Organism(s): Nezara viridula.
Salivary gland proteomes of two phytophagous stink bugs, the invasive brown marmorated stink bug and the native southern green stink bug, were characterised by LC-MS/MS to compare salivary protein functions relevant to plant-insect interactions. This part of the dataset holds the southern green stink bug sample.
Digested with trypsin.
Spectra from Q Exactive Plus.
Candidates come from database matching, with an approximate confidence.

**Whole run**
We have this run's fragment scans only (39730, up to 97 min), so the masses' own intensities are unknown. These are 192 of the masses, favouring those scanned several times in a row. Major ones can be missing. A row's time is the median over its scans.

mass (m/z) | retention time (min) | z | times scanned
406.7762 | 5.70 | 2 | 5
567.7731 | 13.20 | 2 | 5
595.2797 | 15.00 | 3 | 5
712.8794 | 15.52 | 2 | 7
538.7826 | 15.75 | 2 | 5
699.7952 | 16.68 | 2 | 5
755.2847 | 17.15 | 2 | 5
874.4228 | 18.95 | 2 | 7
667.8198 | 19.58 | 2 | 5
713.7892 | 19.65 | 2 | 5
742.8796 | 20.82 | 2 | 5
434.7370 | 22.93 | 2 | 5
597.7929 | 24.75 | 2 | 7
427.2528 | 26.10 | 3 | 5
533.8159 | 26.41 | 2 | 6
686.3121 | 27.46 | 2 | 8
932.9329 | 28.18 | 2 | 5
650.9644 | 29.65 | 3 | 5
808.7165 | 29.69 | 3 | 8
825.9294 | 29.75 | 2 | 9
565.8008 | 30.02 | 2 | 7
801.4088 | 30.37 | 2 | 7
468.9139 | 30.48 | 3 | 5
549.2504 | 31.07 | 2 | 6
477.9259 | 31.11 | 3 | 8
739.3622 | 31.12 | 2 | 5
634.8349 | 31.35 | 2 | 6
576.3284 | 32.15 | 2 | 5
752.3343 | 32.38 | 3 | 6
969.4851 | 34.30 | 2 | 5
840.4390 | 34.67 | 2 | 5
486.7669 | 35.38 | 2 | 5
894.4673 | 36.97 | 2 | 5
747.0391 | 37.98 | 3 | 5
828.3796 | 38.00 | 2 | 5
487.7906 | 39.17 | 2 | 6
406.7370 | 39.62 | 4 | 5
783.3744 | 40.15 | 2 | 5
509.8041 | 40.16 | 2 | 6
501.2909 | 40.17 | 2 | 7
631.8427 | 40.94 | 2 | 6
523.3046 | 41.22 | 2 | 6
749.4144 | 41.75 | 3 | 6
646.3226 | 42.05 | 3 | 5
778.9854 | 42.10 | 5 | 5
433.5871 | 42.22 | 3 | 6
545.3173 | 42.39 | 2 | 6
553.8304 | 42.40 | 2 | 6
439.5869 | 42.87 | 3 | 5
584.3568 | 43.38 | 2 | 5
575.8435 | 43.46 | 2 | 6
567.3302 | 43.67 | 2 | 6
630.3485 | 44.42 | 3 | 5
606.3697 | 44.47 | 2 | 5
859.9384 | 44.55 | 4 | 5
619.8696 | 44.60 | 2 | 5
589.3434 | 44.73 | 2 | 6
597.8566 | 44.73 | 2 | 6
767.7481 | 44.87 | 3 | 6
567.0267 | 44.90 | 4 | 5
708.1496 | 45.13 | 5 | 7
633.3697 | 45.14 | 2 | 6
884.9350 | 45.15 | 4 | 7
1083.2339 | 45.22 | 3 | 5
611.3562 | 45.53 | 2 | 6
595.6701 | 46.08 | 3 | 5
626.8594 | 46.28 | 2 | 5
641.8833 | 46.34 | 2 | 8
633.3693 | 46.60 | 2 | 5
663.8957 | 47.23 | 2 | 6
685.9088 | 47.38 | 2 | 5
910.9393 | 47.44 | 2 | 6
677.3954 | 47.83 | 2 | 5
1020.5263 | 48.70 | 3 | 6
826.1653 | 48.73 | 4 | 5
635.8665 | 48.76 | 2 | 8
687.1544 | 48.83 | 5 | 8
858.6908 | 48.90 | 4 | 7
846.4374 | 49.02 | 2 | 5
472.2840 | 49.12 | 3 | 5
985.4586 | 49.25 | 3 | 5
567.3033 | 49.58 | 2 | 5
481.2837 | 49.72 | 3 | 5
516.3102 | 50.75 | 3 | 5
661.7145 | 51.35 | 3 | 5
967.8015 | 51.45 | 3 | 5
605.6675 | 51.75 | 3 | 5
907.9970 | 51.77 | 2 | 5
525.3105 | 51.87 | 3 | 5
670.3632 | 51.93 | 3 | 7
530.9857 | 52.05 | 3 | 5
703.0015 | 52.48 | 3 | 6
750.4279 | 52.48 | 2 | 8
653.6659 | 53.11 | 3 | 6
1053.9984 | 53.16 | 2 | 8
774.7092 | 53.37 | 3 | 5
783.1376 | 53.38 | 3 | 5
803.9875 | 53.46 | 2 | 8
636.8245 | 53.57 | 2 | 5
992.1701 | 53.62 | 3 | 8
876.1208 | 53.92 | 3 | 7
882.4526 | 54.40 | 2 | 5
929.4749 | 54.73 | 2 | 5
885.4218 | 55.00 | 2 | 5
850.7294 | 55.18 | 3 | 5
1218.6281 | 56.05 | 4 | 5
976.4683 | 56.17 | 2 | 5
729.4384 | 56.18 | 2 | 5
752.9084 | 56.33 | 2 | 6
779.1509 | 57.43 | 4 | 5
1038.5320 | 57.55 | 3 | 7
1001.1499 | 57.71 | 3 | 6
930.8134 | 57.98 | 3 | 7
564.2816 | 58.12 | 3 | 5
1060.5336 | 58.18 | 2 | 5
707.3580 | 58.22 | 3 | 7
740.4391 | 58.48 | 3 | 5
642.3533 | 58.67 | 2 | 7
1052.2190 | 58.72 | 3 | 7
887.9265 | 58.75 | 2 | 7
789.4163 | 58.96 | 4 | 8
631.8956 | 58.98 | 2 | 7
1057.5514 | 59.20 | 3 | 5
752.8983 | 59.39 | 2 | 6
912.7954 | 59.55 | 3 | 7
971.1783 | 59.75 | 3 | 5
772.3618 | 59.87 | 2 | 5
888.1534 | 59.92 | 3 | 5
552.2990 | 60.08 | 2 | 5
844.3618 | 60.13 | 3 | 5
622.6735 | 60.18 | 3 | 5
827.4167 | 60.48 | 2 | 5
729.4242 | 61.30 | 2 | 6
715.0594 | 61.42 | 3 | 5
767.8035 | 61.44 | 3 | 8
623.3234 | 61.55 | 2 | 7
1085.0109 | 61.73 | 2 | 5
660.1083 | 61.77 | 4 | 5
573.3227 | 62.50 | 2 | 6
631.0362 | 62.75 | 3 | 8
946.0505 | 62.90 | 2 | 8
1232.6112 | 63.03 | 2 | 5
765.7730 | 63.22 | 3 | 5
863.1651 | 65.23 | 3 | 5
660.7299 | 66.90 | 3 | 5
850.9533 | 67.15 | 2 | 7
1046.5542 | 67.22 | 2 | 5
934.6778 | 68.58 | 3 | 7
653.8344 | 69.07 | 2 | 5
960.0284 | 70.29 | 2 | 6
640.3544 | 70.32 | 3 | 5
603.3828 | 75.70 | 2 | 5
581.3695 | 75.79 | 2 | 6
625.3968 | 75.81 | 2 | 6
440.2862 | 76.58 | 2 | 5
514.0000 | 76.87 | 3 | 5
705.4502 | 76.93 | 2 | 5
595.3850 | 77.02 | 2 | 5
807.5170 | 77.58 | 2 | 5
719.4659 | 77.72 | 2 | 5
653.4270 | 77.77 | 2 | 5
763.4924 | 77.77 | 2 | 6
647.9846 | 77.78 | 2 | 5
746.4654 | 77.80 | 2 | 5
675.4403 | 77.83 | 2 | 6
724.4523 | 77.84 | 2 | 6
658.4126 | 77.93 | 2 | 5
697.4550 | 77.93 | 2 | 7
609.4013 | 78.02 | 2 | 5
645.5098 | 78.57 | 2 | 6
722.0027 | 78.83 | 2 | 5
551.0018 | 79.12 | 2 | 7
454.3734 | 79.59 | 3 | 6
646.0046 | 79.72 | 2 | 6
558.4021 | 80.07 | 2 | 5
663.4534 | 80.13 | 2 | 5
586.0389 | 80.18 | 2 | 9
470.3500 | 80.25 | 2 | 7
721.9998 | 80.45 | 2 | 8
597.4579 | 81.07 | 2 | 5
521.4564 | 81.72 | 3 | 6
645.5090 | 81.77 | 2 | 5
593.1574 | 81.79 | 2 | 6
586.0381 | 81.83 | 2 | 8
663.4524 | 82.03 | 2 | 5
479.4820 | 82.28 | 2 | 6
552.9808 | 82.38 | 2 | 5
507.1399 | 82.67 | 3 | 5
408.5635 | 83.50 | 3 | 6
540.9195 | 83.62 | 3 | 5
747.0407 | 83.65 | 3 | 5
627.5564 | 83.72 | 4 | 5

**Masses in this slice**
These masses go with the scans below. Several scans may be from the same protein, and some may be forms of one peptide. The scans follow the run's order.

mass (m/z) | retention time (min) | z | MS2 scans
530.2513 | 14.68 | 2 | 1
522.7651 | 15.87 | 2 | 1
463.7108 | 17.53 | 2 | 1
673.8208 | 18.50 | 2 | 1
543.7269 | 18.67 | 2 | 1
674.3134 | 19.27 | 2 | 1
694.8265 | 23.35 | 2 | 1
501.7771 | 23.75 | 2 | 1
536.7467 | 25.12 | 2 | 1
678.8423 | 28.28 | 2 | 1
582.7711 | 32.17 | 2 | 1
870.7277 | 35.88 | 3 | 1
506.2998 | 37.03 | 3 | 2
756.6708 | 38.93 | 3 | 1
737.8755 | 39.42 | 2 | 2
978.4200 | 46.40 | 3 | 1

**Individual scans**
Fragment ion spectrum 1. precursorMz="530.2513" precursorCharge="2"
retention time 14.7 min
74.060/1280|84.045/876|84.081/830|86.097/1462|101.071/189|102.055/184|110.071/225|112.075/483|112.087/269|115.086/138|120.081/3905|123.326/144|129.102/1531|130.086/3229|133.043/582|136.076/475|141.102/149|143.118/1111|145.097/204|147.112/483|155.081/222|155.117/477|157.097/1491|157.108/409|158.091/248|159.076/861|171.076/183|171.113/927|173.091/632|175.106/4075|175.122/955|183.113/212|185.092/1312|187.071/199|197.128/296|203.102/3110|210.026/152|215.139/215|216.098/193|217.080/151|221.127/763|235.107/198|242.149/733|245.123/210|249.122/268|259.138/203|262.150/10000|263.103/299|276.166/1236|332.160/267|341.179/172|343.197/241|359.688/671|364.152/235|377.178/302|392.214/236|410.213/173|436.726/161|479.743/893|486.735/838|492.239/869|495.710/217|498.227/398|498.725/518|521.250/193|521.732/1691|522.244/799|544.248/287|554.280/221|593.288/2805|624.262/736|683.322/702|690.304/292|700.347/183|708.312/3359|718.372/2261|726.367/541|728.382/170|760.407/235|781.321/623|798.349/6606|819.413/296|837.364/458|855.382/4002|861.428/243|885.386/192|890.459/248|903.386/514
Rank 1: RGGPWEDSR
Est. probability: 0.99
Source protein: RRM domain-containing protein (NEZAVI_LOCUS13566, A0A9P0HPG4)
Peak labels: 84.05 imm. E-H2O, 102.06 imm. E, 112.09 imm. R-NH3, 157.11 y1-H2O+, 158.09 y1-NH3+, 175.12 y1+, 245.12 y2-NH3+, 262.15 y2+, 377.18 y3+, 521.25 prec-H2O++, 521.73 prec-NH3++, 554.28 b5+, 683.32 b6+, 781.32 b7-NH3+, 798.35 b7+, 885.39 b8+, 903.39 y8+

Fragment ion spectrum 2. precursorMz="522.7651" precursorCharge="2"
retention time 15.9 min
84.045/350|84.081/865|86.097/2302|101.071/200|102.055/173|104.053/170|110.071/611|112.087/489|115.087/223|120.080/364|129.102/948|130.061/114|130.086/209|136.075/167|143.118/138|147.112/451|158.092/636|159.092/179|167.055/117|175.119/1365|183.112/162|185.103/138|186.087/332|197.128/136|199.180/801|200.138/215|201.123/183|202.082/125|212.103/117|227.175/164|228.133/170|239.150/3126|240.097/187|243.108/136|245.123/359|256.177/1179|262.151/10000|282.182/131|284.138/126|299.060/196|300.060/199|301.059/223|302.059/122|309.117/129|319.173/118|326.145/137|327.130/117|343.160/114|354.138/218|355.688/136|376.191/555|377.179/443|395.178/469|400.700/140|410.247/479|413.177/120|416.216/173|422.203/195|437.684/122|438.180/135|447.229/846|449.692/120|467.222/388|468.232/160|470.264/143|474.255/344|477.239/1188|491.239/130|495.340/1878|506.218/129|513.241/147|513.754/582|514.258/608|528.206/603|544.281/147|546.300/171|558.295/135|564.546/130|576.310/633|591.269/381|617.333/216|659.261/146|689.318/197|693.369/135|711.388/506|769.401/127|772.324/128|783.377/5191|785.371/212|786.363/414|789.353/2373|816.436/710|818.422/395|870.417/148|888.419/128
Rank 1: VRPWEDSR
Est. probability: 0.99
Source protein: RRM domain-containing protein (NEZAVI_LOCUS13566, A0A9P0HPG4)
Peak labels: 84.05 imm. E-H2O, 102.06 imm. E, 112.09 imm. R-NH3, 158.09 y1-NH3+, 159.09 imm. W, 175.12 y1+, 239.15 b2-NH3+, 245.12 y2-NH3+, 256.18 b2+, 262.15 y2+, 284.14 internal-PW, 377.18 y3+, 395.18 y6++, 506.22 y4+, 513.75 prec-H2O++, 514.26 prec-H2O++ iso1, 528.21 internal-PWED, 772.32 y6-NH3+, 783.38 b6+, 789.35 y6+, 870.42 b7+

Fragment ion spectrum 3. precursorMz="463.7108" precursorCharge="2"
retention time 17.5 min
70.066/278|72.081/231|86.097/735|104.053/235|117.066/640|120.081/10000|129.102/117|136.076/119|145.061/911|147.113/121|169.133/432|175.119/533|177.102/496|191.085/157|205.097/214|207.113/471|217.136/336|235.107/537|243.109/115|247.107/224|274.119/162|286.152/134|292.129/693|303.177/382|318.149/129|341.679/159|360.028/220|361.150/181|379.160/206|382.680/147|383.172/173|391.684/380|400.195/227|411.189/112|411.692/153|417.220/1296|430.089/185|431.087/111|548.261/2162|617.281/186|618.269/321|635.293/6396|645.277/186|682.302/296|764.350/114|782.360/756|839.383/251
Rank 1: SGFSMNQR
Est. probability: 0.99
Source protein: RRM domain-containing protein (NEZAVI_LOCUS13566, A0A9P0HPG4)
Peak labels: 104.05 imm. M, 117.07 a2+, 120.08 imm. F, 145.06 b2+, 175.12 y1+, 177.10 internal-GF-CO, 205.10 internal-GF, 207.11 internal-FS-CO, 235.11 internal-FS, 243.11 internal-NQ, 274.12 b3-H2O+, 286.15 y2-NH3+, 292.13 b3+, 303.18 y2+, 318.15 y5++, 361.15 b4-H2O+, 379.16 b4+, 382.68 y6-H2O++, 383.17 y6-NH3++, 391.68 y6++, 400.20 y3-NH3+, 411.19 y7-H2O++, 417.22 y3+, 548.26 y4+, 617.28 y5-H2O+, 618.27 y5-NH3+, 635.29 y5+, 764.35 y6-H2O+, 782.36 y6+, 839.38 y7+

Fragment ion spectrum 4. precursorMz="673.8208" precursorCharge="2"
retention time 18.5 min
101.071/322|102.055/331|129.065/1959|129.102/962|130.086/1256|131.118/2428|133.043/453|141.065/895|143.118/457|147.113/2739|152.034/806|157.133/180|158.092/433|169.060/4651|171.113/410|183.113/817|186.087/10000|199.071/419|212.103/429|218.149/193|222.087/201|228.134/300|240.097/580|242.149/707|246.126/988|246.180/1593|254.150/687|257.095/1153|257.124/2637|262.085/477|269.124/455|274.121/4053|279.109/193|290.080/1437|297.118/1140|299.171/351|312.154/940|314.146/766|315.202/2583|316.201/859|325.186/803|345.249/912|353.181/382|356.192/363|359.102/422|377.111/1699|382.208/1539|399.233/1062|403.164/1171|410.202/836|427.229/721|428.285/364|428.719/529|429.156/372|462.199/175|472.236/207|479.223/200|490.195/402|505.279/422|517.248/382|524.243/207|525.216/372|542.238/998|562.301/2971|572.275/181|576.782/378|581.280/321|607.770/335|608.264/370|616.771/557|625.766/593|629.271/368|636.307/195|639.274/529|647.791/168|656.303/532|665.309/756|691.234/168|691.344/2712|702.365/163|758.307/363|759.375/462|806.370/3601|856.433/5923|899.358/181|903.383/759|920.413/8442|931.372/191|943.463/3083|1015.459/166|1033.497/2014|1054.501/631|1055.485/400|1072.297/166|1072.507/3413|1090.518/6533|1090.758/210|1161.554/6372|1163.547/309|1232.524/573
Rank 1: GQAGLNDEGC(+57.02)VVK
Est. probability: 0.99
Source protein: RRM domain-containing protein (NEZAVI_LOCUS13566, A0A9P0HPG4)
Peak labels: 101.07 imm. Q, 102.06 imm. E, 129.07 internal-AG, 129.10 y1-H2O+, 130.09 y1-NH3+, 133.04 imm. C(cam), 143.12 internal-GL-CO, 147.11 y1+, 158.09 a2+, 169.06 b2-NH3+, 171.11 internal-GL, 186.09 b2+, 228.13 internal-LN, 240.10 b3-NH3+, 242.15 internal-AGL, 246.18 y2+, 257.12 b3+, 297.12 b4-NH3+, 314.15 b4+, 345.25 y3+, 356.19 internal-AGLN, 399.23 a5+, 410.20 b5-NH3+, 427.23 b5+, 505.28 y4+, 517.25 y9++, 524.24 b6-NH3+, 562.30 y5+, 572.28 y11-H2O++, 581.28 y11++, 636.31 y12-H2O++, 639.27 b7-NH3+, 656.30 b7+, 665.31 prec-NH3++, 691.34 y6+, 806.37 y7+, 903.38 y8-NH3+, 920.41 y8+, 1033.50 y9+, 1072.51 y10-H2O+, 1090.52 y10+, 1161.55 y11+

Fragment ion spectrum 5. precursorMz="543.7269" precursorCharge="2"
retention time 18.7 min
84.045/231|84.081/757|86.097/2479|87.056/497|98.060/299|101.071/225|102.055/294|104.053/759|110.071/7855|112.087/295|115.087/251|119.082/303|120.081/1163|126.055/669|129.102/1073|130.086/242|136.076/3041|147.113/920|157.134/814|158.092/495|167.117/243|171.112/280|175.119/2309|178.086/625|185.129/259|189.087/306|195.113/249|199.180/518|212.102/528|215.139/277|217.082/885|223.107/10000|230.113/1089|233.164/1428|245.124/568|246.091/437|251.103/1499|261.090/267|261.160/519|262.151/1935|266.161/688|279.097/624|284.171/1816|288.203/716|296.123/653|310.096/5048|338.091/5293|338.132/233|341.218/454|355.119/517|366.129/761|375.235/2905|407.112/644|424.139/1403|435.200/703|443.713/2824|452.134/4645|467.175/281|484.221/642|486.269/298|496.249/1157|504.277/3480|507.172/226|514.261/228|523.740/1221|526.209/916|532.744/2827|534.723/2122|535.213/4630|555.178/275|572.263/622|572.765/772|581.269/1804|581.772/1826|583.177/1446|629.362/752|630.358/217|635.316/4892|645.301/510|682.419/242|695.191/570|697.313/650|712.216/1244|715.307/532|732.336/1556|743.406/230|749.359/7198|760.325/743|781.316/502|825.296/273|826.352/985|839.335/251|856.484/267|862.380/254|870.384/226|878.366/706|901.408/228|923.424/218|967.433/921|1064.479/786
Rank 1: C(+39.99)GHNMELSR
Est. probability: 0.75
Source protein: RRM domain-containing protein (NEZAVI_LOCUS13566, A0A9P0HPG4), if the peptide is right
Peak labels: 84.05 imm. E-H2O, 86.10 imm. L/I, 87.06 imm. N, 102.06 imm. E, 104.05 imm. M, 110.07 imm. H, 112.09 imm. R-NH3, 158.09 y1-NH3+, 175.12 y1+, 245.12 y2-NH3+, 246.09 internal-NM, 261.09 internal-ME, 262.15 y2+, 310.10 a3+, 338.09 b3+, 375.24 y3+, 424.14 a4+, 435.20 y7-NH3++, 443.71 y7++, 452.13 b4+, 486.27 y4-H2O+, 504.28 y4+, 534.72 prec-H2O++, 535.21 prec-NH3++, 555.18 a5+, 583.18 b5+, 635.32 y5+, 695.19 b6-NH3+, 712.22 b6+, 732.34 y6-NH3+, 749.36 y6+, 825.30 b7+

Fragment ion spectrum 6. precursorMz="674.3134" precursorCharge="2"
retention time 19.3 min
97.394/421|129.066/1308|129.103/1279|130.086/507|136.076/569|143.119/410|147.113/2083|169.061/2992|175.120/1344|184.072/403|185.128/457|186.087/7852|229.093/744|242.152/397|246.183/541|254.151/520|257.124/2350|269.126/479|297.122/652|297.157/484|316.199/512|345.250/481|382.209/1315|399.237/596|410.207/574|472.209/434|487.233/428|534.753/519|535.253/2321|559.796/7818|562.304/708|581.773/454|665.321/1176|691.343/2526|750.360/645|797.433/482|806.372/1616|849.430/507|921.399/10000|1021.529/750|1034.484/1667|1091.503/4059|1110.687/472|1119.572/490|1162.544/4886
Relative to scan 4, this peptide measures about 0.99 Da heavier. Shared peaks include that scan's b2+, b3+, y1+, y2+, y3+, y5+, y6+ and y7+. Shifted by that mass, divided by the ion's charge: that scan's y8+ to 921.40, y9+ to 1034.48, y10+ to 1091.50, y11+ to 1162.54, y11++ to 581.77.
Rank 1: GQAGLN(+0.98)DEGC(+57.02)VVK
Est. probability: 0.99
Source protein: RRM domain-containing protein (NEZAVI_LOCUS13566, A0A9P0HPG4)
Peak labels: 129.07 internal-AG, 129.10 y1-H2O+, 130.09 y1-NH3+, 147.11 y1+, 169.06 b2-NH3+, 186.09 b2+, 242.15 internal-AGL, 246.18 y2+, 257.12 b3+, 297.12 b4-NH3+, 345.25 y3+, 410.21 b5-NH3+, 562.30 y5+, 581.77 y11++, 691.34 y6+, 806.37 y7+, 921.40 y8+, 1034.48 y9+, 1091.50 y10+, 1162.54 y11+

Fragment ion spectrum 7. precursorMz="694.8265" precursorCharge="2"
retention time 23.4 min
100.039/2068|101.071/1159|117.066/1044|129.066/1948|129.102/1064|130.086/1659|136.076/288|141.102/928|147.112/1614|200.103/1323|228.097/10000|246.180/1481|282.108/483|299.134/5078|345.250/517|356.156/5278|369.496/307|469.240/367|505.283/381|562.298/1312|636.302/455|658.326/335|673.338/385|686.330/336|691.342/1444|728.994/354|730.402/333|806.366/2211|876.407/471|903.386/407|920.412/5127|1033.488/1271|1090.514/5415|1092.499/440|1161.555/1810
Compared with scan 4, the neutral mass is about 42.01 Da heavier. The peaks in common include scan 4's y4+, y5+, y6+, y7+, y8+, y9+, y10+ and y11+. Shifted by that mass: scan 4's b2+ to 228.10, b3+ to 299.13, b4+ to 356.16, b5+ to 469.24.
Rank 1: (+42.01)-GQAGLNDEGC(+57.02)VVK
Est. probability: 0.99
Source protein: RRM domain-containing protein (NEZAVI_LOCUS13566, A0A9P0HPG4)
Peak labels: 100.04 b1+, 101.07 imm. Q, 129.07 internal-AG, 129.10 y1-H2O+, 130.09 y1-NH3+, 147.11 y1+, 200.10 a2+, 228.10 b2+, 246.18 y2+, 282.11 b3-NH3+, 299.13 b3+, 345.25 y3+, 356.16 b4+, 469.24 b5+, 505.28 y4+, 562.30 y5+, 636.30 y12-H2O++, 673.34 y6-H2O+, 691.34 y6+, 806.37 y7+, 903.39 y8-NH3+, 920.41 y8+, 1033.49 y9+, 1090.51 y10+, 1161.56 y11+

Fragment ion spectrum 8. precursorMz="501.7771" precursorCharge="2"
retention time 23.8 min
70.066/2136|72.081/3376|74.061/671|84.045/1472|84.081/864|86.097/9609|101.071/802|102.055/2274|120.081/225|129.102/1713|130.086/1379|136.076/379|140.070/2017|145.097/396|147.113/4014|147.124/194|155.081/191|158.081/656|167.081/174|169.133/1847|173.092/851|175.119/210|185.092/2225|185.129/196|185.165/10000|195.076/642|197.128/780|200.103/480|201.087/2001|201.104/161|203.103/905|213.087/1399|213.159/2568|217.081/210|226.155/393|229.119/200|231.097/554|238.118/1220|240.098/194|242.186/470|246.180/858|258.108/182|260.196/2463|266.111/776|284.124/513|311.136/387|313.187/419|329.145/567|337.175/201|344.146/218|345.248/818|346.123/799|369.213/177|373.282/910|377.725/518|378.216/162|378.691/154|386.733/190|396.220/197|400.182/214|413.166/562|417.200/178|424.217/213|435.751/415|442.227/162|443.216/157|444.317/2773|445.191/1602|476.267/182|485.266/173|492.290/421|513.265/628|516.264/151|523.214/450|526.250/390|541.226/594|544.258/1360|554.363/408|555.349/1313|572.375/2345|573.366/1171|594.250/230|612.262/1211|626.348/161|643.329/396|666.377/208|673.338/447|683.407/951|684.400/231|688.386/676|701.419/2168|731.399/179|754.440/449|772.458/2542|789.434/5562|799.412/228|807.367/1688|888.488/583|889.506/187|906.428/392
Rank 1: ETAEQALLK
Est. probability: 0.99
Source protein: RRM domain-containing protein (NEZAVI_LOCUS13566, A0A9P0HPG4)
Peak labels: 74.06 imm. T, 84.05 imm. E-H2O, 84.08 imm. K-NH3, 86.10 imm. L/I, 101.07 imm. Q, 102.06 a1+, 129.10 y1-H2O+, 130.09 y1-NH3+, 147.11 y1+, 203.10 a2+, 213.09 b2-H2O+, 231.10 b2+, 242.19 y2-H2O+, 260.20 y2+, 284.12 b3-H2O+, 311.14 internal-AEQ-H2O, 313.19 internal-QAL, 329.15 internal-AEQ, 373.28 y3+, 377.73 y7-H2O++, 378.22 y7-NH3++, 386.73 y7++, 400.18 internal-AEQA, 413.17 b4-H2O+, 442.23 internal-EQAL, 444.32 y4+, 541.23 b5-H2O+, 555.35 y5-NH3+, 572.38 y5+, 612.26 b6-H2O+, 683.41 y6-H2O+, 701.42 y6+, 754.44 y7-H2O+, 772.46 y7+

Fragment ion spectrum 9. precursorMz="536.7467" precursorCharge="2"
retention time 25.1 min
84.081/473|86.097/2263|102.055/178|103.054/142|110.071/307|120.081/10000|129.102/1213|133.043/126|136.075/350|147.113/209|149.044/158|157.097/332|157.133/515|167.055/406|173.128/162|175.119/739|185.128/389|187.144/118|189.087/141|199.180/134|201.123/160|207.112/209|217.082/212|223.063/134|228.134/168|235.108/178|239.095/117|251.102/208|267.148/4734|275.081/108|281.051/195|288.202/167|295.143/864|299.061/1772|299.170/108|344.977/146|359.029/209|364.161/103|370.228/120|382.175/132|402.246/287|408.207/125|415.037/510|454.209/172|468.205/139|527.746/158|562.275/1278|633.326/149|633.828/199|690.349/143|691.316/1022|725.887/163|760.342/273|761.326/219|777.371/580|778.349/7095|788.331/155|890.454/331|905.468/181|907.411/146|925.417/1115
Rank 1: FFSEC(+57.02)NIR
Est. probability: 0.99
Source protein: RRM domain-containing protein (NEZAVI_LOCUS13566, A0A9P0HPG4)
Peak labels: 86.10 imm. L/I, 102.06 imm. E, 120.08 imm. F, 133.04 imm. C(cam), 175.12 y1+, 189.09 internal-SE-CO, 207.11 internal-FS-CO, 217.08 internal-SE, 228.13 internal-NI, 235.11 internal-FS, 267.15 a2+, 275.08 internal-C(+57.02)N, 288.20 y2+, 295.14 b2+, 364.16 b3-H2O+, 382.18 b3+, 402.25 y3+, 454.21 y7-H2O++, 527.75 prec-H2O++, 562.28 y4+, 691.32 y5+, 760.34 y6-H2O+, 761.33 y6-NH3+, 778.35 y6+, 907.41 y7-H2O+, 925.42 y7+

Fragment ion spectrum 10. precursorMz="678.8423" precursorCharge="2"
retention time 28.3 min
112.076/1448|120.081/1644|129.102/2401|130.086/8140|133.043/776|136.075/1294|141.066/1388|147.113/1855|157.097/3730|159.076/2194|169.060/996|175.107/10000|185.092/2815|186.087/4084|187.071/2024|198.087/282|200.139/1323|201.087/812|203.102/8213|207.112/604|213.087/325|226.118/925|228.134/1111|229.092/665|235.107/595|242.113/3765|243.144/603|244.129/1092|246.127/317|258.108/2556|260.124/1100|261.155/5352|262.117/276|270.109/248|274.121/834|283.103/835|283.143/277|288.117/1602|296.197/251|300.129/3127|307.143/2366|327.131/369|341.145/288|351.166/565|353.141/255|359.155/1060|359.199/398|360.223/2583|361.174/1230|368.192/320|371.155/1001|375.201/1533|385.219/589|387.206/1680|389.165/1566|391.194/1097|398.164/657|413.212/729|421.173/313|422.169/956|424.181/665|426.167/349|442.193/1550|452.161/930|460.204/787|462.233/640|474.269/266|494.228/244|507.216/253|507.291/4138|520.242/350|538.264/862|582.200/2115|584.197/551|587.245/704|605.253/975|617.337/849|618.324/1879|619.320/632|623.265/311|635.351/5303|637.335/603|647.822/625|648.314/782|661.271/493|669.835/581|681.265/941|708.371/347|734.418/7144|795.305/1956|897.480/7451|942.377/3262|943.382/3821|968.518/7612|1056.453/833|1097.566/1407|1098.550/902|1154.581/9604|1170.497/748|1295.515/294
Rank 1: TTGEAYVQFVNK
Est. probability: 0.99
Source protein: RRM domain-containing protein (NEZAVI_LOCUS13566, A0A9P0HPG4)
Peak labels: 120.08 imm. F, 129.10 y1-H2O+, 130.09 y1-NH3+, 136.08 imm. Y, 141.07 internal-TG-H2O, 147.11 y1+, 159.08 internal-TG, 169.06 internal-GE-H2O, 175.11 a2+, 185.09 b2-H2O+, 187.07 internal-GE, 200.14 internal-VQ-CO, 201.09 internal-EA, 203.10 b2+, 207.11 internal-AY-CO, 228.13 internal-VQ, 235.11 internal-AY, 242.11 b3-H2O+, 243.14 y2-H2O+, 244.13 y2-NH3+, 258.11 internal-GEA, 260.12 b3+, 261.16 y2+, 270.11 internal-TGE-H2O, 288.12 internal-TGE, 359.16 internal-TGEA, 359.20 y6-NH3++, 360.22 y3+, 371.16 b4-H2O+, 375.20 internal-VQF, 389.17 b4+, 391.19 internal-YVQ, 421.17 internal-GEAY, 442.19 b5-H2O+, 460.20 b5+, 462.23 internal-AYVQ, 474.27 internal-VQFV, 507.29 y4+, 538.26 internal-YVQF, 605.25 b6-H2O+, 618.32 y5-NH3+, 623.27 b6+, 635.35 y5+, 669.84 prec-H2O++, 734.42 y6+, 897.48 y7+, 968.52 y8+, 1097.57 y9+, 1154.58 y10+
Likely co-fragmented peptide: ANNLFNVC(+57.02)DC(+57.02)K, charge 2, m/z 677.80; its peaks: 186.09 b2+, 300.13 b3+, 307.14 y2+, 413.21 b4+, 422.17 y3+, 582.20 y4+, 681.27 y5+, 795.31 y6+, 942.38 y7+

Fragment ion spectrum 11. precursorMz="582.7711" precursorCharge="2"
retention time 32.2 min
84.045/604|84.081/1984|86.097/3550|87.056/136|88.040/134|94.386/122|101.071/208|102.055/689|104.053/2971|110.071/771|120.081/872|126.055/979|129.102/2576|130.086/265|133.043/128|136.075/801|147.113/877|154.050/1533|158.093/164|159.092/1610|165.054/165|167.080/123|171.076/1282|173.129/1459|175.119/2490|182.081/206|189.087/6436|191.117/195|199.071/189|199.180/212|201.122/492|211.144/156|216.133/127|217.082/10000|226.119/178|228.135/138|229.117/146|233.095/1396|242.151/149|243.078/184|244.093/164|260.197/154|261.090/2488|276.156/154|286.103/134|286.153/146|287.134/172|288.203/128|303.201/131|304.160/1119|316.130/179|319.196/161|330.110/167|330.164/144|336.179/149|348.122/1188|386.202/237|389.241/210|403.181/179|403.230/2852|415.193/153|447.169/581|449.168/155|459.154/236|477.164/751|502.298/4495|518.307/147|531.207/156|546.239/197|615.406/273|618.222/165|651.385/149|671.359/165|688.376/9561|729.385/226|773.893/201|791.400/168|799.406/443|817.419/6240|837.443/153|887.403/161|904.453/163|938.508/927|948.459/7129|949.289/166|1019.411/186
Rank 1: SEMEWVVER
Est. probability: 0.99
Source protein: RRM domain-containing protein (NEZAVI_LOCUS13566, A0A9P0HPG4)
Peak labels: 84.05 imm. E-H2O, 102.06 imm. E, 104.05 imm. M, 158.09 y1-NH3+, 159.09 imm. W, 175.12 y1+, 189.09 a2+, 199.07 b2-H2O+, 201.12 internal-VE-CO, 217.08 b2+, 229.12 internal-VE, 233.10 internal-EM-CO, 243.08 internal-EM-H2O, 261.09 internal-EM, 286.15 y2-H2O+, 287.13 y2-NH3+, 304.16 y2+, 316.13 internal-EW, 330.11 b3-H2O+, 336.18 y5-NH3++, 348.12 b3+, 386.20 y3-NH3+, 403.23 y3+, 447.17 internal-MEW, 449.17 a4+, 459.15 b4-H2O+, 477.16 b4+, 502.30 y4+, 546.24 internal-MEWV, 688.38 y5+, 799.41 y6-H2O+, 817.42 y6+, 948.46 y7+

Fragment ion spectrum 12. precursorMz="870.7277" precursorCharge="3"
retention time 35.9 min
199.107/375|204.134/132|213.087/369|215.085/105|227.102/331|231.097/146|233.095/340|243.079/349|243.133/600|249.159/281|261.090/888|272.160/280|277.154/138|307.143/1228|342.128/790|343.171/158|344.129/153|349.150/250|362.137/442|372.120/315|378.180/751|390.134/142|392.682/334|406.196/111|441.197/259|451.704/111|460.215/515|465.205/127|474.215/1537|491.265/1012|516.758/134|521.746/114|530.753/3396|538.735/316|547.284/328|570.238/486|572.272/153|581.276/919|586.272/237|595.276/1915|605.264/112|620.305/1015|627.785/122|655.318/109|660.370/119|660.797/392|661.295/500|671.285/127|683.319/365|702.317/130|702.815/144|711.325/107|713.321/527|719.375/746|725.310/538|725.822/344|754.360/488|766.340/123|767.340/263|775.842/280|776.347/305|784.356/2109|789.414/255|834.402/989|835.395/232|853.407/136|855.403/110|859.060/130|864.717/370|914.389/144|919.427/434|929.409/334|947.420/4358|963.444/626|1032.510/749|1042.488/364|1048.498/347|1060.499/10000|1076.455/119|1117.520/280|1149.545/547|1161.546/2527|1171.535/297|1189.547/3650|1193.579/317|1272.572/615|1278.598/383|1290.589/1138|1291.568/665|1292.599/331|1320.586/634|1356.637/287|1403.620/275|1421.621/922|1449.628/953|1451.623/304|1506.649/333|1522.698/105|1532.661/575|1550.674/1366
Rank 1: EGRPSGEAYIEMETPEDVELAC(+57.02)K
Est. probability: 0.99
Source protein: RRM domain-containing protein (NEZAVI_LOCUS13566, A0A9P0HPG4)
Peak labels: 199.11 internal-TP, 213.09 internal-ET-H2O, 227.10 internal-PE, 231.10 internal-ET, 233.10 internal-EM-CO, 243.08 internal-EM-H2O, 243.13 internal-IE, 249.16 internal-YI-CO, 261.09 internal-EM, 277.15 internal-YI, 307.14 y2+, 342.13 internal-PED, 343.17 b3+, 344.13 internal-MET-H2O, 362.14 internal-MET, 372.12 internal-EME-H2O, 378.18 y3+, 390.13 internal-EME, 392.68 b8++, 406.20 internal-YIE, 441.20 internal-PEDV, 465.21 b9-H2O++, 474.22 b9++, 491.27 y4+, 521.75 b10-H2O++, 530.75 b10++, 570.24 internal-PEDVE, 572.27 y10-H2O++, 581.28 y10++, 586.27 b11-H2O++, 595.28 b11++, 620.31 y5+, 660.80 b12++, 661.30 b12++ iso1, 683.32 internal-PEDVEL, 702.32 y12-H2O++, 702.82 y12-H2O++ iso1, 713.32 b7+, 719.38 y6+, 766.34 b8-H2O+, 775.84 b14++, 776.35 b14++ iso1, 784.36 b8+, 834.40 y7+, 864.72 prec-H2O+++, 919.43 a9+, 929.41 b9-H2O+, 947.42 b9+, 963.44 y8+, 1032.51 a10+, 1042.49 b10-H2O+, 1060.50 b10+, 1161.55 y10+, 1171.54 b11-H2O+, 1189.55 b11+, 1272.57 y11-H2O+, 1290.59 y11+, 1292.60 a12+, 1320.59 b12+, 1403.62 y12-H2O+, 1421.62 y12+, 1449.63 b13+, 1532.66 b14-H2O+, 1550.67 b14+

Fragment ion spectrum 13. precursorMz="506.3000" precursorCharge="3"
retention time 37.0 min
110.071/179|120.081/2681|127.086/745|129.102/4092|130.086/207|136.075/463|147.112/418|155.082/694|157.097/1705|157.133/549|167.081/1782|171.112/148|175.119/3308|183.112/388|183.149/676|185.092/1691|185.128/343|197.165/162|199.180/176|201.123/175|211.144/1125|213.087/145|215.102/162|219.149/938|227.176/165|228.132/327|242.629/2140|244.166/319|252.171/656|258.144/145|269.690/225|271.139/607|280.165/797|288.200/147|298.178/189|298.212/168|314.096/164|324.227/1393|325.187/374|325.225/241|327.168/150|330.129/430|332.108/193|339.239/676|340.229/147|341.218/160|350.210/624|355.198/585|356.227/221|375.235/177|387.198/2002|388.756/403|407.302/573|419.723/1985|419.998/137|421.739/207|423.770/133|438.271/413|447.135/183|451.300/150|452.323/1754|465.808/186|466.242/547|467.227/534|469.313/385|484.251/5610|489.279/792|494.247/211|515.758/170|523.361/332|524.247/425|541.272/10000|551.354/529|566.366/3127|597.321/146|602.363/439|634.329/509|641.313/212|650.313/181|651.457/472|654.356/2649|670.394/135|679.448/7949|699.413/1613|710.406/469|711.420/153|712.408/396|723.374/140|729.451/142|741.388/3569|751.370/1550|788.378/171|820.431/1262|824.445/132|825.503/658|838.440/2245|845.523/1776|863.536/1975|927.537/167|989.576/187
Rank 1: GGIKPLLPSLGPPDR
Est. probability: 0.99
Source protein: RRM domain-containing protein (NEZAVI_LOCUS13566, A0A9P0HPG4)
Peak labels: 127.09 internal-GP-CO, 155.08 internal-GP, 157.10 internal-PS-CO, 167.08 internal-PS-H2O, 171.11 internal-GI, 175.12 y1+, 183.11 internal-SL-H2O, 183.15 internal-PL-CO, 185.09 internal-PS, 199.18 internal-LL-CO, 201.12 internal-SL, 211.14 internal-PL, 213.09 internal-PD, 227.18 internal-LL, 228.13 b3+, 242.63 y4++, 258.14 internal-SLG, 271.14 y5++, 280.17 internal-LPS-H2O, 298.18 internal-LPS, 324.23 internal-PLL, 339.24 internal-IKP, 340.23 b7++, 355.20 internal-PSLG, 356.23 b4+, 387.20 y3+, 388.76 b8++, 419.72 y8++, 452.32 internal-IKPL, 466.24 y4-H2O+, 467.23 y4-NH3+, 484.25 y4+, 524.25 y5-NH3+, 541.27 y5+, 566.37 b6+, 651.46 a7+, 654.36 y6+, 679.45 b7+, 723.37 y7-H2O+, 741.39 y7+, 820.43 y8-H2O+, 838.44 y8+, 845.52 b9-H2O+, 863.54 b9+

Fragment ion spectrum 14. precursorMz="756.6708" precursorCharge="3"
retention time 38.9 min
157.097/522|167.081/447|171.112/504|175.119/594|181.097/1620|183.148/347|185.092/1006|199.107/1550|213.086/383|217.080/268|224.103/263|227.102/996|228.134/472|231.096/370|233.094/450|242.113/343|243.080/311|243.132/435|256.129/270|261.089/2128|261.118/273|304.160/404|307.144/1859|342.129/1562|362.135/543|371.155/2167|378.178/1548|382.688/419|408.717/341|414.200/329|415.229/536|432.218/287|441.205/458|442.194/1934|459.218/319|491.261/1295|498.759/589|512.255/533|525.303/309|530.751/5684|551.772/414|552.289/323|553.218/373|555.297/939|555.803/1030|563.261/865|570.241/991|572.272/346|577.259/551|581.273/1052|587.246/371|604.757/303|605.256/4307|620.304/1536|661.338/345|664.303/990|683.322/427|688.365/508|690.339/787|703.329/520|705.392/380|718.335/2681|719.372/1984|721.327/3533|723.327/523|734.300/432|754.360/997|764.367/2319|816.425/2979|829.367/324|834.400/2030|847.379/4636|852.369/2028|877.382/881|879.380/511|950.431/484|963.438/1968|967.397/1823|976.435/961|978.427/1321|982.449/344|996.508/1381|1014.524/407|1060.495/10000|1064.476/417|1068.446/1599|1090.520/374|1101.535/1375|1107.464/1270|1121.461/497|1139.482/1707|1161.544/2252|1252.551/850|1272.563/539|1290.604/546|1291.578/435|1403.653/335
Against scan 12, this peptide measures about 342.17 Da lighter. Recurring here: that scan's y3+, y4+, y5+, y6+, y7+, y8+, y10+ and y10++. Shifted by that mass: that scan's b7+ to 371.16 (b4+ here), b8+ to 442.19 (b5+ here), b9+ to 605.26 (b6+ here), b10+ to 718.34 (b7+ here), b11+ to 847.38 (b8+ here).
Rank 1: PSGEAYIEMETPEDVELAC(+57.02)K
Est. probability: 0.99
Source protein: RRM domain-containing protein (NEZAVI_LOCUS13566, A0A9P0HPG4)
Peak labels: 157.10 a2+, 167.08 b2-H2O+, 171.11 internal-TP-CO, 181.10 internal-TP-H2O, 185.09 b2+, 199.11 internal-TP, 213.09 internal-ET-H2O, 224.10 b3-H2O+, 227.10 internal-PE, 231.10 internal-ET, 233.09 internal-EM-CO, 242.11 b3+, 243.08 internal-EM-H2O, 243.13 internal-IE, 261.09 internal-EM, 307.14 y2+, 342.13 internal-PED, 362.14 internal-MET, 371.16 b4+, 378.18 y3+, 414.20 a5+, 442.19 b5+, 491.26 y4+, 530.75 y9++, 570.24 internal-PEDVE, 572.27 y10-H2O++, 577.26 a6+, 581.27 y10++, 587.25 b6-H2O+, 605.26 b6+, 620.30 y5+, 683.32 internal-PEDVEL, 690.34 a7+, 718.34 b7+, 719.37 y6+, 829.37 b8-H2O+, 834.40 y7+, 847.38 b8+, 950.43 a9+, 963.44 y8+, 978.43 b9+, 1060.50 y9+, 1107.46 b10+, 1161.54 y10+, 1272.56 y11-H2O+

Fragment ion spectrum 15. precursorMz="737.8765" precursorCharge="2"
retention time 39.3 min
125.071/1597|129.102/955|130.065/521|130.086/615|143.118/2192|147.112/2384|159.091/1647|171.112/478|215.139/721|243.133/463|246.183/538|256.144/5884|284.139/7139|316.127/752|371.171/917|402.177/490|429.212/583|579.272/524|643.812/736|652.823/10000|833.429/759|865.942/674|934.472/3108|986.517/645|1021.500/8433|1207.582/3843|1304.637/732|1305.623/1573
Rank 1: GLPWSTTEEDIVK
Est. probability: 0.99
Source protein: RRM domain-containing protein (NEZAVI_LOCUS13566, A0A9P0HPG4)
Peak labels: 129.10 y1-H2O+, 130.09 y1-NH3+, 143.12 a2+, 147.11 y1+, 159.09 imm. W, 171.11 b2+, 246.18 y2+, 256.14 internal-PW-CO, 284.14 internal-PW, 371.17 internal-PWS, 643.81 y11-H2O++, 652.82 y11++, 833.43 y7+, 934.47 y8+, 1021.50 y9+, 1207.58 y10+, 1304.64 y11+

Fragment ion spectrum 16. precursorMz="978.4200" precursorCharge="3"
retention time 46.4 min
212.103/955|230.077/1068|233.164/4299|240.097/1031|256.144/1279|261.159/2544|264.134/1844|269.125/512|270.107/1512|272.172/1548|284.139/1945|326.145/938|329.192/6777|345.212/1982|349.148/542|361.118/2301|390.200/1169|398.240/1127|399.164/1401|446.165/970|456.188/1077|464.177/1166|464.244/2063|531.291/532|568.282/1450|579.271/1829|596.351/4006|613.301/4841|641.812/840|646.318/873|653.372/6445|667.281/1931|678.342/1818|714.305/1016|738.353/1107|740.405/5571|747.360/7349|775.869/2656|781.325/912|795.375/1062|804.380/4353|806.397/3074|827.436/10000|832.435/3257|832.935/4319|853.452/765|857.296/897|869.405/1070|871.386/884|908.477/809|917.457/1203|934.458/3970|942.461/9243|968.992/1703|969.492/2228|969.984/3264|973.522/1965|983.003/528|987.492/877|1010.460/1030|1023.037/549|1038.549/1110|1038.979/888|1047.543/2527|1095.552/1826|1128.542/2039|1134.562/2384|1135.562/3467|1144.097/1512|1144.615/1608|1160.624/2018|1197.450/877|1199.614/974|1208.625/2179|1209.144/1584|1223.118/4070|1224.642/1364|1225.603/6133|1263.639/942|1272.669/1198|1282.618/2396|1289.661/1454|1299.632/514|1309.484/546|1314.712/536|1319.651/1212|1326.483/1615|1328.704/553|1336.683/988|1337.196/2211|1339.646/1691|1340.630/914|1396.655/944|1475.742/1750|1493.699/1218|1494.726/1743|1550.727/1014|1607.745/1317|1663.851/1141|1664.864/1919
Rank 1: GGFSDYDDGPWEGGPGGGPWDSSGPGLGPR
Est. probability: 0.99
Source protein: RRM domain-containing protein (NEZAVI_LOCUS13566, A0A9P0HPG4)
Peak labels: 212.10 internal-GGP, 256.14 internal-PW-CO, 269.13 internal-GGPG, 270.11 internal-DGP, 272.17 y2+, 284.14 internal-PW, 329.19 y3+, 349.15 b4+, 399.16 internal-PWD, 446.17 b5-H2O+, 456.19 internal-DGPW, 464.18 b5+, 596.35 y6+, 613.30 y12++, 641.81 y13++, 653.37 y7+, 738.35 y16-H2O++, 740.41 y8+, 747.36 y16++, 775.87 y17++, 795.38 y18-H2O++, 804.38 y18++, 827.44 y9+, 857.30 b8+, 942.46 y10+, 1010.46 y21++, 1038.98 y22++, 1128.54 y11+, 1197.45 b11+, 1225.60 y12+, 1282.62 y13+, 1326.48 b12+, 1339.65 y14+, 1396.66 y15+, 1493.70 y16+, 1550.73 y17+, 1607.75 y18+

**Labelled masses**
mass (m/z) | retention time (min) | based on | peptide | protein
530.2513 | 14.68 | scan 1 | RGGPWEDSR | RRM domain-containing protein (A0A9P0HPG4)
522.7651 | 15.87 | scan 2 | VRPWEDSR | RRM domain-containing protein (A0A9P0HPG4)
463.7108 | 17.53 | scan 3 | SGFSMNQR | RRM domain-containing protein (A0A9P0HPG4)
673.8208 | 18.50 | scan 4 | GQAGLNDEGC(+57.02)VVK | RRM domain-containing protein (A0A9P0HPG4)
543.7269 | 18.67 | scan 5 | C(+39.99)GHNMELSR (uncertain) | RRM domain-containing protein (A0A9P0HPG4), if the peptide is right
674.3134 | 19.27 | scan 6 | GQAGLN(+0.98)DEGC(+57.02)VVK | RRM domain-containing protein (A0A9P0HPG4)
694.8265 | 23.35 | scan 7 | (+42.01)-GQAGLNDEGC(+57.02)VVK | RRM domain-containing protein (A0A9P0HPG4)
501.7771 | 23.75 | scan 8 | ETAEQALLK | RRM domain-containing protein (A0A9P0HPG4)
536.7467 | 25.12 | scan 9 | FFSEC(+57.02)NIR | RRM domain-containing protein (A0A9P0HPG4)
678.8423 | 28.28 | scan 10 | TTGEAYVQFVNK | RRM domain-containing protein (A0A9P0HPG4)
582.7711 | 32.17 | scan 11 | SEMEWVVER | RRM domain-containing protein (A0A9P0HPG4)
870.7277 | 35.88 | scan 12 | EGRPSGEAYIEMETPEDVELAC(+57.02)K | RRM domain-containing protein (A0A9P0HPG4)
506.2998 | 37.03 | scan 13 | GGIKPLLPSLGPPDR | RRM domain-containing protein (A0A9P0HPG4)
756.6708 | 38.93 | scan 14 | PSGEAYIEMETPEDVELAC(+57.02)K | RRM domain-containing protein (A0A9P0HPG4)
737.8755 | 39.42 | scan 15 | GLPWSTTEEDIVK | RRM domain-containing protein (A0A9P0HPG4)
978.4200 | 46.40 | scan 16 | GGFSDYDDGPWEGGPGGGPWDSSGPGLGPR | RRM domain-containing protein (A0A9P0HPG4)

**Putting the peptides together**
- Scans 1, 2, 3, 4, 6, 7, 8, 9, 10, 11, 12, 13, 14, 15 and 16: 13 peptides of RRM domain-containing protein (NEZAVI_LOCUS13566, A0A9P0HPG4). These scans cover residues 2-14, 17-37, 50-72, 91-99, 151-171, 201-208, 262-269, 272-280 and 289-333 of its 451 residues. Scan 5 may belong here too.